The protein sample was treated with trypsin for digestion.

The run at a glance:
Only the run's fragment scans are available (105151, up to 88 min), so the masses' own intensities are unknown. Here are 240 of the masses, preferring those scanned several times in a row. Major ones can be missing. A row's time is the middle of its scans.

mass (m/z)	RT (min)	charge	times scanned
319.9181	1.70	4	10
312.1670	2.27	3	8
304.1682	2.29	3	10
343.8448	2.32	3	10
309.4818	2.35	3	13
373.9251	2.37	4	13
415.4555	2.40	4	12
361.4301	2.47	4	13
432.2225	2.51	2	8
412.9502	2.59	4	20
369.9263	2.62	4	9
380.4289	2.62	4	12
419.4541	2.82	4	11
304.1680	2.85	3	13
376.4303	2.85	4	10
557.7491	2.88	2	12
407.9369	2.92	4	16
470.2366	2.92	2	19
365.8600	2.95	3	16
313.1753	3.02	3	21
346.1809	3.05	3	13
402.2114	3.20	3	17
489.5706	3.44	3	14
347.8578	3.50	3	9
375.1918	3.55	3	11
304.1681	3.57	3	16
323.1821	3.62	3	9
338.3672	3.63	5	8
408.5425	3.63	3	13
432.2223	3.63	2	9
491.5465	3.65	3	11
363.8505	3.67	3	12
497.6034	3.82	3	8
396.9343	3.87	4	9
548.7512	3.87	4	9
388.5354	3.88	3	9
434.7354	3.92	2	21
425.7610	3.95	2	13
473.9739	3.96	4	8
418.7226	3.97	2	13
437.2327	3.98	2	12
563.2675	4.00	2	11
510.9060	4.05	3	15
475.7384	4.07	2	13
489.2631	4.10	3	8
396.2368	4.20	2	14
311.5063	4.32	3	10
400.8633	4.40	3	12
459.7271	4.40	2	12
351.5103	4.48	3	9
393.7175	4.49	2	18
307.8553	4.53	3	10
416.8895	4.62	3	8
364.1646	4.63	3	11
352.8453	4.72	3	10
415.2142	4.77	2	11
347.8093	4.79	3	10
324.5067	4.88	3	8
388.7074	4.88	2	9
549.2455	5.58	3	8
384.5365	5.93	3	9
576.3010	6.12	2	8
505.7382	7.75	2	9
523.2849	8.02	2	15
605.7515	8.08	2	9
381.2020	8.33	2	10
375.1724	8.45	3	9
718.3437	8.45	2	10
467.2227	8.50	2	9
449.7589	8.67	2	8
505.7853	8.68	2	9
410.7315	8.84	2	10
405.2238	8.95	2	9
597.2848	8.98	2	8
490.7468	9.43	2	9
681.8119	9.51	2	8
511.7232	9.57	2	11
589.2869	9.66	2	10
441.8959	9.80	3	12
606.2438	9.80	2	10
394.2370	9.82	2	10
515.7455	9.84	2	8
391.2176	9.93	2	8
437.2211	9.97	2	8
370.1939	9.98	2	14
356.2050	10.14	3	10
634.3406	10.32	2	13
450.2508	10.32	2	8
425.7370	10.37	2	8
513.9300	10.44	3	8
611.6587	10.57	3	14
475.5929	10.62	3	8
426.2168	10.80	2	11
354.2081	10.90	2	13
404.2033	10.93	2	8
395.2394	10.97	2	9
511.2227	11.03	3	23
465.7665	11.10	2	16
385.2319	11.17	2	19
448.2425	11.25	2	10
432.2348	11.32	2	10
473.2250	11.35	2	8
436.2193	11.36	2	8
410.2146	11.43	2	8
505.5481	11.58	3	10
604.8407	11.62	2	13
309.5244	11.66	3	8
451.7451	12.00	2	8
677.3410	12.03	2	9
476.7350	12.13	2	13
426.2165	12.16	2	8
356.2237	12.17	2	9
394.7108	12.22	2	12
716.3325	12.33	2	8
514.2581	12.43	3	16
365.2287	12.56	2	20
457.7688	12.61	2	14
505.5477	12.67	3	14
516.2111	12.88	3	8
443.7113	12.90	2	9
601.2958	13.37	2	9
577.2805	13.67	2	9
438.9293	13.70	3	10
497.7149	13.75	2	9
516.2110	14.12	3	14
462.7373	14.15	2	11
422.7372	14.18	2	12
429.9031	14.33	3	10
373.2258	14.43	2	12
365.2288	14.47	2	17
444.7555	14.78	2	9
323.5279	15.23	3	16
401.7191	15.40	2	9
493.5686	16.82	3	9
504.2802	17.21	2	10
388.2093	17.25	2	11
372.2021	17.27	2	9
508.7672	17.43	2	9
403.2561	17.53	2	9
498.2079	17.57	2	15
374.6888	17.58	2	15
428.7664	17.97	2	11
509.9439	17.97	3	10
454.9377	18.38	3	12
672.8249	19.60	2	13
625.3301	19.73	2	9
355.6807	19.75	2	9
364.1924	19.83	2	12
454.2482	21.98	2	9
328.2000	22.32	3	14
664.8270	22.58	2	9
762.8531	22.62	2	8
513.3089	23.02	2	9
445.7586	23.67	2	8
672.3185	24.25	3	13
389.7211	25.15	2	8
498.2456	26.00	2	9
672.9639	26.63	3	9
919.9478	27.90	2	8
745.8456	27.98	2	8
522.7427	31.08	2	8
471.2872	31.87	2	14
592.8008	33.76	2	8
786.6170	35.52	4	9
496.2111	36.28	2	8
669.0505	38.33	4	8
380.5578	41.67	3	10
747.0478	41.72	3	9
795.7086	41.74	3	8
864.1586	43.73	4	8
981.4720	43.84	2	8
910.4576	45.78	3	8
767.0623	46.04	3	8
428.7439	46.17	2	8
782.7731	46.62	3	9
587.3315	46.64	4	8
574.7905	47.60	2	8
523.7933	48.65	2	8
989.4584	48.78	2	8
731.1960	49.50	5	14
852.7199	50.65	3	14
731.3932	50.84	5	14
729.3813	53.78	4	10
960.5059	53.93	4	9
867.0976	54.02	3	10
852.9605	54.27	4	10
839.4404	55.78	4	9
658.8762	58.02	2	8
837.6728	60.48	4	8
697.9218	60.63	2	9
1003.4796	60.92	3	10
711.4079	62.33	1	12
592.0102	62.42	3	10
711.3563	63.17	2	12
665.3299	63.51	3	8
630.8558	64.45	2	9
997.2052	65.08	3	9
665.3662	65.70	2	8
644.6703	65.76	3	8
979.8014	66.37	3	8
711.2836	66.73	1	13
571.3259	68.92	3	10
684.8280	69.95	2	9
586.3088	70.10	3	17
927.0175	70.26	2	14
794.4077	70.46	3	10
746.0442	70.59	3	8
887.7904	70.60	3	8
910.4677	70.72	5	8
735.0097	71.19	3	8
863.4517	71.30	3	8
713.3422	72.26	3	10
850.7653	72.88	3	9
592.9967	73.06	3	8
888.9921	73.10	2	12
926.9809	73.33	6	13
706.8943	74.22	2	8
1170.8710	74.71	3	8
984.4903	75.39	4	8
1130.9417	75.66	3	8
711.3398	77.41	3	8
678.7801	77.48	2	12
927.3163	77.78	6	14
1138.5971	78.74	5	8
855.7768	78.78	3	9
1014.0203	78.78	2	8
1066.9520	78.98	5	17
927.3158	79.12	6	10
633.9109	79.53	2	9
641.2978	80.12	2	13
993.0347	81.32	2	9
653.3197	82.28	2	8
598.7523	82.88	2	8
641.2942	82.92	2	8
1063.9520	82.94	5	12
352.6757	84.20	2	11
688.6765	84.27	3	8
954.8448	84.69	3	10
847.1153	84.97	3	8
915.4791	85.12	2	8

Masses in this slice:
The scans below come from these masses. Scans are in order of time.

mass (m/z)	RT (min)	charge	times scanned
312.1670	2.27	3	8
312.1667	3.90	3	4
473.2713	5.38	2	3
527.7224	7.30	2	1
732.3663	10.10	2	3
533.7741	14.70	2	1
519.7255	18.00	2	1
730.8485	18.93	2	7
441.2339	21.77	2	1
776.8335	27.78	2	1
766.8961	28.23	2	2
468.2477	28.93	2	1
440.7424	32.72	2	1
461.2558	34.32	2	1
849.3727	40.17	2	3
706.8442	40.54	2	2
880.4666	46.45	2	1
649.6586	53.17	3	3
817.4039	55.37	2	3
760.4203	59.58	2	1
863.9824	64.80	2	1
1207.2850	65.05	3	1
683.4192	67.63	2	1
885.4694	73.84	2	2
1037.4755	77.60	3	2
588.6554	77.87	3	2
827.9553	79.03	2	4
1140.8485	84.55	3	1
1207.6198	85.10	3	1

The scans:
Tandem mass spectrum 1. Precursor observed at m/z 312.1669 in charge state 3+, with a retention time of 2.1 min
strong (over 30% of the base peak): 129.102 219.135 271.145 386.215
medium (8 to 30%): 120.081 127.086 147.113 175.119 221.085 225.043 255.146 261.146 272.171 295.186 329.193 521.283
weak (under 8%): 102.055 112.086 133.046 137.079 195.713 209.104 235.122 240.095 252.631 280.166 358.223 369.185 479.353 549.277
Possible identities:
#1 TQRYNPR (confidence 99%)
Marked peaks: 112.086 is imm R-17, 175.119 is y1, 255.146 is y2-17, 272.171 is y2, 358.223 is a3, 369.185 is b3-17, 386.215 is b3, 521.283 is a4, 549.277 is b4

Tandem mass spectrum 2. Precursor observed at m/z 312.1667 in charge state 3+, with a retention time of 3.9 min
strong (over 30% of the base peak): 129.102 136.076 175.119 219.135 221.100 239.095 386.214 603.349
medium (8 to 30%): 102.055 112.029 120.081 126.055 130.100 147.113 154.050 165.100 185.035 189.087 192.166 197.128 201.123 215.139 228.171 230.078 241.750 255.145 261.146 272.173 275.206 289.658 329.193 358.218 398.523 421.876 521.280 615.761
Same precursor as scan 1, but 2 min later. The peaks in common include that scan's b3, y1 and y2.
Possible identities:
#1 TQRYNPR (confidence 80%)
Marked peaks: 136.076 is imm Y, 175.119 is y1, 255.145 is y2-17, 272.173 is y2, 358.218 is a3, 386.214 is b3

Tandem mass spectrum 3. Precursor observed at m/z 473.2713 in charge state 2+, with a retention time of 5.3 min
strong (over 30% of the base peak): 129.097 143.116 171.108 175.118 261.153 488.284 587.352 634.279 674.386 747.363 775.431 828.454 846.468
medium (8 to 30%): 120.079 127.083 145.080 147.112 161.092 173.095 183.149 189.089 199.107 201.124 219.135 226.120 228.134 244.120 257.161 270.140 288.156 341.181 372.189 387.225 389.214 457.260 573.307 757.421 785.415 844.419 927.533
Possible identities:
#1 VATSVVQNK (confidence 99%)
Marked peaks: 143.116 is a2, 147.112 is y1, 161.092 is internal TS-28, 189.089 is internal TS, 228.134 is internal VQ, 261.153 is y2, 288.156 is internal TSV, 341.181 is b4-18, 372.189 is y3-17, 387.225 is internal TSVV, 389.214 is y3, 488.284 is y4, 587.352 is y5, 674.386 is y6, 757.421 is y7-18, 775.431 is y7, 828.454 is y8-18, 846.468 is y8

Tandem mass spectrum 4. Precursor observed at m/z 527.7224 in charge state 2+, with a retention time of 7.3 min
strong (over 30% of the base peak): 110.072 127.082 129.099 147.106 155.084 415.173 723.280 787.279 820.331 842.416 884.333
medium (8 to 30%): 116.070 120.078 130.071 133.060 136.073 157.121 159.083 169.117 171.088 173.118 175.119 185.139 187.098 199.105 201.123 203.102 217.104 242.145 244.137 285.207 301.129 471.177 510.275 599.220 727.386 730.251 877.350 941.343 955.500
Possible identities:
#1 LGPGMSDM[Oxidation]CK (confidence 98%)
Marked peaks: 471.177 is y9^2, 599.220 is y5, 723.280 is y7-64, 730.251 is y6, 787.279 is y7, 820.331 is y8-64, 877.350 is y9-64, 884.333 is y8, 941.343 is y9

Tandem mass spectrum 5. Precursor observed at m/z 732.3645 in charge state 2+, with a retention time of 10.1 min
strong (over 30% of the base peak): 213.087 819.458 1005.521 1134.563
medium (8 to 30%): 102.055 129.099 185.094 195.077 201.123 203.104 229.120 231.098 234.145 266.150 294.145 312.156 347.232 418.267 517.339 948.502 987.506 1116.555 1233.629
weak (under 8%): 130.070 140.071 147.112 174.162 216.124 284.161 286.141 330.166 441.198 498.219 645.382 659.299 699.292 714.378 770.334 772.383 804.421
Possible identities:
#1 ETVEGESSQVALSK (confidence 99%)
Marked peaks: 102.055 is a1, 147.112 is y1, 201.123 is internal TV, 203.104 is a2, 213.087 is b2-18, 229.120 is internal VE, 231.098 is b2, 234.145 is y2, 286.141 is internal VEG, 312.156 is b3-18, 330.166 is b3, 347.232 is y3, 418.267 is y4, 441.198 is b4-18, 498.219 is b5-18, 517.339 is y5, 819.458 is y8, 948.502 is y9, 987.506 is y10-18, 1005.521 is y10, 1116.555 is y11-18, 1134.563 is y11, 1233.629 is y12

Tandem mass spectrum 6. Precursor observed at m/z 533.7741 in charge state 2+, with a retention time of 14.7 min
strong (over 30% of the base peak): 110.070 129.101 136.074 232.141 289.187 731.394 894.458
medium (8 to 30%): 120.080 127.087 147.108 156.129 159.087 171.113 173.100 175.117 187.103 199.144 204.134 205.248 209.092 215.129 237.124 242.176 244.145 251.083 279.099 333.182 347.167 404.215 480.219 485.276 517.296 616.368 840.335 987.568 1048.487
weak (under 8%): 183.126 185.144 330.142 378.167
Possible identities:
#1 ATYDVIAEGK (confidence 99%)
Marked peaks: 129.101 is y1-18, 136.074 is imm Y, 204.134 is y2, 378.167 is internal YDV, 404.215 is y4, 517.296 is y5, 616.368 is y6, 731.394 is y7, 894.458 is y8

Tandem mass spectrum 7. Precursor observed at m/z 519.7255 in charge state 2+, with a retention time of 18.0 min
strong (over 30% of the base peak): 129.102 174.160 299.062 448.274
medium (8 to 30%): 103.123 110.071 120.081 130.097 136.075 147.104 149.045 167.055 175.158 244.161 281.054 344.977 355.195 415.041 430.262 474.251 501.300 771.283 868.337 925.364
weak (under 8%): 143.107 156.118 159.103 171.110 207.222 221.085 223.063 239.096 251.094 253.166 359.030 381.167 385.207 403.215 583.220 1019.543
Relative to scan 4, this peptide measures about 15.99 Da lighter. Shifted by that mass: scan 4's y5 to 583.220, y7 to 771.283, y8 to 868.337, y9 to 925.364.
Possible identities:
#1 LGPGMSDMCK (confidence 90%)
Marked peaks: 129.102 is y1-18, 171.110 is b2, 381.167 is y3, 583.220 is y5, 771.283 is y7, 868.337 is y8, 925.364 is y9

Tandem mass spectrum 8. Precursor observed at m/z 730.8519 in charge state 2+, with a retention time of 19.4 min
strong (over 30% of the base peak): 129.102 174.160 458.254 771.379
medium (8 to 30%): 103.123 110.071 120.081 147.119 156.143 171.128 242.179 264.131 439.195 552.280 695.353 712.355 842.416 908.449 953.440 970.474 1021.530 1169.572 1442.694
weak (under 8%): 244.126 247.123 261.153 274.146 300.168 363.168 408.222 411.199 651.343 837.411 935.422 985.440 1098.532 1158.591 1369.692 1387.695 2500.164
Possible identities:
#1 QYAQQAPTDPWR (confidence 99%)
Marked peaks: 363.168 is b3, 458.254 is y3, 771.379 is y6, 842.416 is y7, 953.440 is y8-17, 970.474 is y8, 985.440 is b9-18, 1098.532 is y9, 1169.572 is y10

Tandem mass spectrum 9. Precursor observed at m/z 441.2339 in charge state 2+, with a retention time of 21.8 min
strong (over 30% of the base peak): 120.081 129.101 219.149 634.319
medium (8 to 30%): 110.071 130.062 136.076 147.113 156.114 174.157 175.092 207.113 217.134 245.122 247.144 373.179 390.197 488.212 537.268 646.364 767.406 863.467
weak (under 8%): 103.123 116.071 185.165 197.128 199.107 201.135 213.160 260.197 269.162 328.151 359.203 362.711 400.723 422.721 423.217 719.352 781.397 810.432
Possible identities:
#1 FVPFQDK isolated at M+1 (confidence 95%)
Marked peaks: 120.081 is imm F, 129.101 is y1-18, 147.113 is y1, 197.128 is internal VP, 219.149 is a2, 247.144 is b2, 390.197 is y3, 488.212 is internal PFQD, 537.268 is y4, 634.319 is y5

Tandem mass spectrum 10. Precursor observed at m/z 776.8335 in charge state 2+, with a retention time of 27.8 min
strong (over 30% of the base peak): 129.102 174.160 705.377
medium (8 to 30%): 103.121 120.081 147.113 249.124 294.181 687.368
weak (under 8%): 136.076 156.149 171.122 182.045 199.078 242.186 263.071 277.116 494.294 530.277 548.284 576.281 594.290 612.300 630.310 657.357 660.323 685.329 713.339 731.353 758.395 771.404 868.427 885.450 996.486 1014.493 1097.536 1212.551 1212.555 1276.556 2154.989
Possible identities:
#1 FEDM[Oxidation]ENNYTVFK (confidence 99%)
Marked peaks: 120.081 is imm F, 129.102 is y1-18, 136.076 is imm Y, 147.113 is y1, 249.124 is a2, 277.116 is b2, 294.181 is y2, 494.294 is y4, 657.357 is y5, 771.404 is y6, 868.427 is y7-17, 885.450 is y7, 996.486 is y8-18, 1014.493 is y8, 1212.555 is y10-64, 1276.556 is y10

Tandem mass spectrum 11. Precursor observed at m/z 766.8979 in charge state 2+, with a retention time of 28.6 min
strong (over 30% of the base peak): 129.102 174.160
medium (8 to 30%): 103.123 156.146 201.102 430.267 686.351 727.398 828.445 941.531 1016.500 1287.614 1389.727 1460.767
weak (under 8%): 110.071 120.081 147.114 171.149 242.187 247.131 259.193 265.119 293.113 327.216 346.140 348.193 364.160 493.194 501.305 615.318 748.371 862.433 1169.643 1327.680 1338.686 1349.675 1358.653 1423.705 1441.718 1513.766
Possible identities:
#1 EYAEVITPEAPSVK (confidence 99%)
Marked peaks: 129.102 is y1-18, 147.114 is y1, 265.119 is a2, 293.113 is b2, 346.140 is b3-18, 430.267 is y4, 493.194 is b4, 501.305 is y5, 727.398 is y7, 828.445 is y8, 941.531 is y9, 1169.643 is y11, 1287.614 is b12

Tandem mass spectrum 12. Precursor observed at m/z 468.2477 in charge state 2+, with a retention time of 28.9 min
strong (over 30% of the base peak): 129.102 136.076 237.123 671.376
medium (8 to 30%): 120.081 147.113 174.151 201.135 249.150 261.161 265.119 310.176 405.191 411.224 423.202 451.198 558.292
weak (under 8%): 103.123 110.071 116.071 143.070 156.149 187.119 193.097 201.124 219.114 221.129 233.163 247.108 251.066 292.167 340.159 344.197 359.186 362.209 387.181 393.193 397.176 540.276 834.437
Possible identities:
#1 TYIFTYK (confidence 99%)
Marked peaks: 120.081 is imm F, 129.102 is y1-18, 136.076 is imm Y, 147.113 is y1, 233.163 is internal IF-28, 237.123 is a2, 247.108 is b2-18, 261.161 is internal IF, 265.119 is b2, 292.167 is y2-18, 310.176 is y2, 344.197 is internal IFT-18, 362.209 is internal IFT, 411.224 is y3, 540.276 is y4-18, 558.292 is y4, 671.376 is y5, 834.437 is y6

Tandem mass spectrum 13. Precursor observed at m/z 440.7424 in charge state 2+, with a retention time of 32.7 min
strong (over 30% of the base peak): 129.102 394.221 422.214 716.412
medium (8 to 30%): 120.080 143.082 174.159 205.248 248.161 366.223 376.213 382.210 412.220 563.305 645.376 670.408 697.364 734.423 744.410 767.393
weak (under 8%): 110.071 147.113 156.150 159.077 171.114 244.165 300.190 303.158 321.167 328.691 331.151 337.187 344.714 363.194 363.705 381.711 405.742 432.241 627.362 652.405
Possible identities:
#1 LGFSLDTK (confidence 90%)
Marked peaks: 120.080 is imm F, 129.102 is y1-18, 147.113 is y1, 171.114 is b2, 248.161 is y2, 363.194 is y3, 563.305 is y5, 767.393 is y7

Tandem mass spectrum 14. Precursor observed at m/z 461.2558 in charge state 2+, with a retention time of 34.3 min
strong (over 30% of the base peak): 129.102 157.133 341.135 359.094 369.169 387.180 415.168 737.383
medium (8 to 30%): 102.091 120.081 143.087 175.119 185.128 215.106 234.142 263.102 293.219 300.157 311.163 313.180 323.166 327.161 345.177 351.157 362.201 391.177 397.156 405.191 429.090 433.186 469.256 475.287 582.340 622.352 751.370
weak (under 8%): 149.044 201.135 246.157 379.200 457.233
Possible identities:
#1 ALDFLQSK (confidence 99%)
Marked peaks: 120.081 is imm F, 129.102 is y1-18, 157.133 is a2, 185.128 is b2, 234.142 is y2, 300.157 is b3, 345.177 is y3-17, 362.201 is y3, 475.287 is y4, 622.352 is y5, 737.383 is y6

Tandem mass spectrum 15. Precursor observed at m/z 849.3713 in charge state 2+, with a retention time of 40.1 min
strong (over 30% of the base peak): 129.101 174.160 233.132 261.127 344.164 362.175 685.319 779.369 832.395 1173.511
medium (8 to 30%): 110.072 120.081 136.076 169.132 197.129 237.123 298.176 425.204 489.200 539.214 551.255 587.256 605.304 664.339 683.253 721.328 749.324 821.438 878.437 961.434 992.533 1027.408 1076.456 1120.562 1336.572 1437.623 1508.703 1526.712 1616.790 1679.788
Possible identities:
#1 M[Oxidation]ITYPDEFPYYDK (confidence 99%)
Marked peaks: 120.081 is imm F, 129.101 is y1-18, 136.076 is imm Y, 197.129 is b2-64, 233.132 is a2, 261.127 is b2, 298.176 is b3-64, 344.164 is b3-18, 362.175 is b3, 425.204 is y3, 489.200 is internal PDEF, 539.214 is internal PYYD, 587.256 is y9^2, 685.319 is y5, 832.395 is y6, 961.434 is y7, 1076.456 is y8, 1173.511 is y9, 1336.572 is y10, 1437.623 is y11

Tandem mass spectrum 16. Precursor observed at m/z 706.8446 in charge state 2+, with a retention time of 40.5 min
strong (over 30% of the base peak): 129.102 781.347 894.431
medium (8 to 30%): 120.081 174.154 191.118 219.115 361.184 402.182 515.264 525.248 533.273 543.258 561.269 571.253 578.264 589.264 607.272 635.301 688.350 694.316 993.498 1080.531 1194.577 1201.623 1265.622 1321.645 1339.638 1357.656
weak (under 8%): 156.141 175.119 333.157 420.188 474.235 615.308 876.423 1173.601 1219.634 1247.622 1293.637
Possible identities:
#1 FANSVLSGFEGER (confidence 99%)
Marked peaks: 120.081 is imm F, 175.119 is y1, 191.118 is a2, 219.115 is b2, 333.157 is b3, 361.184 is y3, 402.182 is b4-18, 420.188 is b4, 615.308 is b6-17, 694.316 is y6, 781.347 is y7, 876.423 is y8-18, 894.431 is y8, 993.498 is y9, 1080.531 is y10, 1194.577 is y11, 1265.622 is y12

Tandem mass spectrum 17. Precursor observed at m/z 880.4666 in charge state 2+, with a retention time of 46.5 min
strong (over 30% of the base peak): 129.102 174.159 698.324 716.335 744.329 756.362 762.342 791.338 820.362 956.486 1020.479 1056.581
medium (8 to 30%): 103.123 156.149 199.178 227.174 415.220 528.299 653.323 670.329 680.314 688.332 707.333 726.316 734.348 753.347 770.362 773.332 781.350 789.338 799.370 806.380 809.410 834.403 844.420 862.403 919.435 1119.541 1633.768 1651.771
Possible identities:
#1 ILVSDLVTVPQDSAM[Oxidation]R (confidence 90%)
Marked peaks: 199.178 is a2, 227.174 is b2, 528.299 is b5, 756.362 is y7-64, 820.362 is y7, 919.435 is y8, 1020.479 is y9, 1119.541 is y10

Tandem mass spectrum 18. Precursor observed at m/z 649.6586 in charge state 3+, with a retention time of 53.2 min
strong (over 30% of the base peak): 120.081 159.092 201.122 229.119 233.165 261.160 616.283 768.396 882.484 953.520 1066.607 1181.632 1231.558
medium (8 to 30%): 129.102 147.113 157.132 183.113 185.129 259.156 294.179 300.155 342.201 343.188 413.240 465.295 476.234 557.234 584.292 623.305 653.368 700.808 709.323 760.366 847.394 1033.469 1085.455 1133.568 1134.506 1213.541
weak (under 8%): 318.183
Possible identities:
#1 IFLGVWPTDASHFAEEK (confidence 99%)
Marked peaks: 120.081 is imm F, 129.102 is y1-18, 147.113 is y1, 159.092 is imm W, 233.165 is a2, 261.160 is b2, 318.183 is internal FLG, 476.234 is y4, 616.283 is y11^2, 623.305 is y5, 700.808 is y12-17^2, 709.323 is y12^2, 760.366 is y6, 847.394 is y7, 1134.506 is y10, 1213.541 is y11-18, 1231.558 is y11

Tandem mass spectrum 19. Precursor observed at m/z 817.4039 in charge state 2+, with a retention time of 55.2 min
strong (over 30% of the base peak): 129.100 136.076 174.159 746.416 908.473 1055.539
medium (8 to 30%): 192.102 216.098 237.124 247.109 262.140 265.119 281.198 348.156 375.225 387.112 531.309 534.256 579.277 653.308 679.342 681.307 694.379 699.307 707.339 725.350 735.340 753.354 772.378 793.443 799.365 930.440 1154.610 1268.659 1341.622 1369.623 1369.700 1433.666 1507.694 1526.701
Possible identities:
#1 YTTNVFDVYGVIDK (confidence 90%)
Marked peaks: 136.076 is imm Y, 216.098 is internal TN, 237.124 is a2, 247.109 is b2-18, 262.140 is y2, 265.119 is b2, 348.156 is b3-18, 375.225 is y3, 531.309 is y5, 579.277 is b5, 694.379 is y6, 793.443 is y7, 908.473 is y8, 1055.539 is y9, 1154.610 is y10, 1268.659 is y11, 1369.700 is y12

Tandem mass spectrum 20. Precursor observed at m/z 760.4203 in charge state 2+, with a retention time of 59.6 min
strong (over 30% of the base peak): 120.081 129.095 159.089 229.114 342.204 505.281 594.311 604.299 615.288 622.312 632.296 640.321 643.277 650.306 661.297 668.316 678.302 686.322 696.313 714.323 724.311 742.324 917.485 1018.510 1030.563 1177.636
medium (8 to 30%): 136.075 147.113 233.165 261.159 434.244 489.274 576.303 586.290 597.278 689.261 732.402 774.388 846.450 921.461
Possible identities:
#1 IDIFIANAGVAWTK isolated at M+1 (confidence 99%)
Marked peaks: 120.081 is imm F, 147.113 is y1, 229.114 is b2, 342.204 is b3, 434.244 is y3, 489.274 is b4, 505.281 is y4, 732.402 is y7, 846.450 is y8, 917.485 is y9, 1030.563 is y10, 1177.636 is y11

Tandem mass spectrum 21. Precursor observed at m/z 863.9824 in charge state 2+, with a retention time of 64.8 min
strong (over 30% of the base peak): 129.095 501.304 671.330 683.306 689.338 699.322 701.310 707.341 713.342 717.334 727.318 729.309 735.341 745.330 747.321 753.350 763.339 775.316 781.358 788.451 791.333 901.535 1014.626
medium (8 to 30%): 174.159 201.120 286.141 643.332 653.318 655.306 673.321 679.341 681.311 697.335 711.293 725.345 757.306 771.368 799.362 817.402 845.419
Possible identities:
#1 DIGAENLIISSLPVGTK (confidence 90%)
Marked peaks: 286.141 is b3, 501.304 is y5, 713.342 is b7, 788.451 is y8, 901.535 is y9, 1014.626 is y10

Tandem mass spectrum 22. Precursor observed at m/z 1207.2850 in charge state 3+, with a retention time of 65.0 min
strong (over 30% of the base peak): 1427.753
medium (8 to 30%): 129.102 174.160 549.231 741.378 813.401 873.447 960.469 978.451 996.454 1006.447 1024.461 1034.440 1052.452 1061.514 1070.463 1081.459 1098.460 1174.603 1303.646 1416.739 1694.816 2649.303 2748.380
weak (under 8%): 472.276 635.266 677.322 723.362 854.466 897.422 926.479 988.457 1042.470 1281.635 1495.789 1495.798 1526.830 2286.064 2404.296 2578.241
Possible identities:
#1 IDLTNTTLVDTATYSAEAAAAVPPAHVLPDEPIDK (confidence 60%)
Marked peaks: 129.102 is y1-18, 472.276 is y4, 741.378 is b7-18, 813.401 is y7, 854.466 is b8-18, 926.479 is y8, 1427.753 is y13, 1526.830 is y14, 2578.241 is b26-17, 2649.303 is y26, 2748.380 is y27

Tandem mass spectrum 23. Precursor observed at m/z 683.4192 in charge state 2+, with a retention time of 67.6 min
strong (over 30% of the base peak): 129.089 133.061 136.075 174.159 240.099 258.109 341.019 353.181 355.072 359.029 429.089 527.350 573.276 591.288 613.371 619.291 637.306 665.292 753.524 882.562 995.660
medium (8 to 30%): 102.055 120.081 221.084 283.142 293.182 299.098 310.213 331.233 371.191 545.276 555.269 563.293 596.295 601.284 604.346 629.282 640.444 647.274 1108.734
Possible identities:
#1 EQLIEILPVLAK (confidence 99%)
Marked peaks: 102.055 is a1, 240.099 is b2-18, 258.109 is b2, 310.213 is internal LPV, 331.233 is y3, 353.181 is b3-18, 371.191 is b3, 527.350 is y5, 596.295 is b5-17, 640.444 is y6, 753.524 is y7, 882.562 is y8, 995.660 is y9, 1108.734 is y10

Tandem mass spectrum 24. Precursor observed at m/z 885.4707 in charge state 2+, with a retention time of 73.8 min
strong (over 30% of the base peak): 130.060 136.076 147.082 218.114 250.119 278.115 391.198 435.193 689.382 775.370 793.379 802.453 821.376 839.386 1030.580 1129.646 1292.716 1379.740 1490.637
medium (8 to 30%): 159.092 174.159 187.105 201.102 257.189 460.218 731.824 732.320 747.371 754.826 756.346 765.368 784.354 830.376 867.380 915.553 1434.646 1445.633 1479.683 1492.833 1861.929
Possible identities:
#1 NYLSYVDLITNEVVK (confidence 99%)
Marked peaks: 136.076 is imm Y, 250.119 is a2, 278.115 is b2, 391.198 is b3, 460.218 is b4-18, 689.382 is y6, 915.553 is y8, 1030.580 is y9, 1129.646 is y10, 1292.716 is y11, 1379.740 is y12, 1492.833 is y13

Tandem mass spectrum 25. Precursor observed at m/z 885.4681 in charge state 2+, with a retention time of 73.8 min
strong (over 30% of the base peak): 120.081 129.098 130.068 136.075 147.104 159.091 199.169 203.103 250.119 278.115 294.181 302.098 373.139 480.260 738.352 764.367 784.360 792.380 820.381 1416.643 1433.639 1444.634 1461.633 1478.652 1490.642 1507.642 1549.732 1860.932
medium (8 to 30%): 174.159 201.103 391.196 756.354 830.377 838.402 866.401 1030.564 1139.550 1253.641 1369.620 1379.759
Same precursor as scan 24 and at about the same time. The peaks in common include that scan's b2, b3, y9 and y12.
Possible identities:
#1 NYLSYVDLITNEVVK (confidence 60%)
Marked peaks: 136.075 is imm Y, 250.119 is a2, 278.115 is b2, 391.196 is b3, 1030.564 is y9, 1379.759 is y12

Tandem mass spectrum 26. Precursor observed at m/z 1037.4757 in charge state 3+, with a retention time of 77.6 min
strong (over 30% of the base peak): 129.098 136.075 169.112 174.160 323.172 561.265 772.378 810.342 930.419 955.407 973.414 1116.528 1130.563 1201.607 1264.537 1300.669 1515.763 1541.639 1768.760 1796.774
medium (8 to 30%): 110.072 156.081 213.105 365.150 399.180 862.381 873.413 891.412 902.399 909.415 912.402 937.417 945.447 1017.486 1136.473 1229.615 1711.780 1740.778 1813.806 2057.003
Possible identities:
#1 EEDWHLYYQYNPAATIWGTPLYWGH (confidence 90%)
Marked peaks: 110.072 is imm H, 136.075 is imm Y, 399.180 is y3, 772.378 is y6, 810.342 is b6, 873.413 is y7, 955.407 is b7-18, 973.414 is b7, 1116.528 is y9, 1136.473 is b8, 1229.615 is y10, 1264.537 is b9, 1541.639 is b11

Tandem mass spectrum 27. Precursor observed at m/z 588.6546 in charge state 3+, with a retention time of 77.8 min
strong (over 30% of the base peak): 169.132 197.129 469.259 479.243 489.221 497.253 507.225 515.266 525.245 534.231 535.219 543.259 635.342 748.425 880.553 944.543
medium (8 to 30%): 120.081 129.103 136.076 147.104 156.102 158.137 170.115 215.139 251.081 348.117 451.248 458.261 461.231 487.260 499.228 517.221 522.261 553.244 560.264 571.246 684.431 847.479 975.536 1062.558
Possible identities:
#1 EIVDSYLPVILDM[Oxidation]IK (confidence 90%)
Marked peaks: 129.103 is y1-18, 136.076 is imm Y, 215.139 is a2, 458.261 is y4-64, 522.261 is y4, 635.342 is y5, 684.431 is y6-64, 748.425 is y6, 847.479 is y7, 944.543 is y8

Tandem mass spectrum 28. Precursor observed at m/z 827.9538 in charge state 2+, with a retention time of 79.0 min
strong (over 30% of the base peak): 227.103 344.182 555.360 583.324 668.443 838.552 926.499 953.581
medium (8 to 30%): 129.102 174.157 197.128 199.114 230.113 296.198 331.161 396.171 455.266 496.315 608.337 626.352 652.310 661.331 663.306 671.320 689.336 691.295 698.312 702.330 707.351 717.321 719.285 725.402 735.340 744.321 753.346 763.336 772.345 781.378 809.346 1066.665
Possible identities:
#1 [Acetyl]-TTETNLDGILPLVAR (confidence 90%)
Marked peaks: 227.103 is b2-18, 555.360 is y5, 668.443 is y6, 702.330 is b6, 838.552 is y8, 953.581 is y9, 1066.665 is y10

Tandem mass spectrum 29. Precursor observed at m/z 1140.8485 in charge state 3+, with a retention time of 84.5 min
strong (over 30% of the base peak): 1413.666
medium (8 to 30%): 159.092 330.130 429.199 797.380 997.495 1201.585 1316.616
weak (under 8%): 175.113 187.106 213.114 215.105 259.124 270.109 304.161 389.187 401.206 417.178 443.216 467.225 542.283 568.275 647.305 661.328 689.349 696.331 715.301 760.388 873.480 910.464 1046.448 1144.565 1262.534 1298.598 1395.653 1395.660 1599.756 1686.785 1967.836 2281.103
Possible identities:
#1 DVDVIFALDNSADTEESWPN[Deamidated]GFSLTQTYER (confidence 99%)
Marked peaks: 159.092 is imm W, 187.106 is a2, 215.105 is b2, 270.109 is internal PN[Deamidated]G, 304.161 is y2, 330.130 is b3, 401.206 is a4, 417.178 is internal PN[Deamidated]GF, 429.199 is b4, 467.225 is y3, 542.283 is b5, 568.275 is y4, 689.349 is b6, 696.331 is y5, 760.388 is b7, 797.380 is y6, 873.480 is b8, 910.464 is y7, 997.495 is y8, 1144.565 is y9, 1201.585 is y10, 1298.598 is y11-18, 1316.616 is y11, 1395.653 is y12-18, 1413.666 is y12, 1599.756 is y13, 1686.785 is y14

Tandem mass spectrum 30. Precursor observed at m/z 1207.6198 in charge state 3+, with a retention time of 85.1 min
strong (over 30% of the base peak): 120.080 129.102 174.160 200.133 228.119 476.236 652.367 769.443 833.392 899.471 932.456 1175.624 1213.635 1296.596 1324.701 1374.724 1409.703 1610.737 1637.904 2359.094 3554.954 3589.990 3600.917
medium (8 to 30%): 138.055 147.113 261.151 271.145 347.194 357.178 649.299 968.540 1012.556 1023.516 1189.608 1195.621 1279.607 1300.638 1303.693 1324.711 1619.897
Possible identities:
#1 NIEITVVKPDSKIVTLTTEEISNYVDEIEAEK isolated at M+1 (confidence 90%)
Marked peaks: 129.102 is y1-18, 147.113 is y1, 347.194 is y3, 357.178 is b3, 476.236 is y4, 652.367 is b6-18, 769.443 is b7, 833.392 is y7, 932.456 is y8, 1296.596 is y11, 1409.703 is y12

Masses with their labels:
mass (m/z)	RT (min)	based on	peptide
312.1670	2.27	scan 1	TQRYNPR
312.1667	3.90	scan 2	TQRYNPR (uncertain)
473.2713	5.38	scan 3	VATSVVQNK
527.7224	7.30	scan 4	LGPGMSDM[Oxidation]CK
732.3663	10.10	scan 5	ETVEGESSQVALSK
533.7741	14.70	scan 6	ATYDVIAEGK
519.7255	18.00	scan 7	LGPGMSDMCK
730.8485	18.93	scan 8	QYAQQAPTDPWR
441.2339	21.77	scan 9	FVPFQDK isolated at M+1
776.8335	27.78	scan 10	FEDM[Oxidation]ENNYTVFK
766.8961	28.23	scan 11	EYAEVITPEAPSVK
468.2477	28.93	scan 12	TYIFTYK
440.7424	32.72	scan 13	LGFSLDTK
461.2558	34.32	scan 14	ALDFLQSK
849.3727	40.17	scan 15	M[Oxidation]ITYPDEFPYYDK
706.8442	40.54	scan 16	FANSVLSGFEGER
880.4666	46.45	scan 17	ILVSDLVTVPQDSAM[Oxidation]R
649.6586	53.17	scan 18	IFLGVWPTDASHFAEEK
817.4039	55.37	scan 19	YTTNVFDVYGVIDK
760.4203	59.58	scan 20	IDIFIANAGVAWTK isolated at M+1
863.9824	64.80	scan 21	DIGAENLIISSLPVGTK
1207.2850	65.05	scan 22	IDLTNTTLVDTATYSAEAAAAVPPAHVLPDEPIDK (uncertain)
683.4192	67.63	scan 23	EQLIEILPVLAK
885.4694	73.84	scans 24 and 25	NYLSYVDLITNEVVK
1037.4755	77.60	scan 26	EEDWHLYYQYNPAATIWGTPLYWGH
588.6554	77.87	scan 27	EIVDSYLPVILDM[Oxidation]IK
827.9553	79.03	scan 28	[Acetyl]-TTETNLDGILPLVAR
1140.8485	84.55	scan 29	DVDVIFALDNSADTEESWPN[Deamidated]GFSLTQTYER
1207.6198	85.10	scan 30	NIEITVVKPDSKIVTLTTEEISNYVDEIEAEK isolated at M+1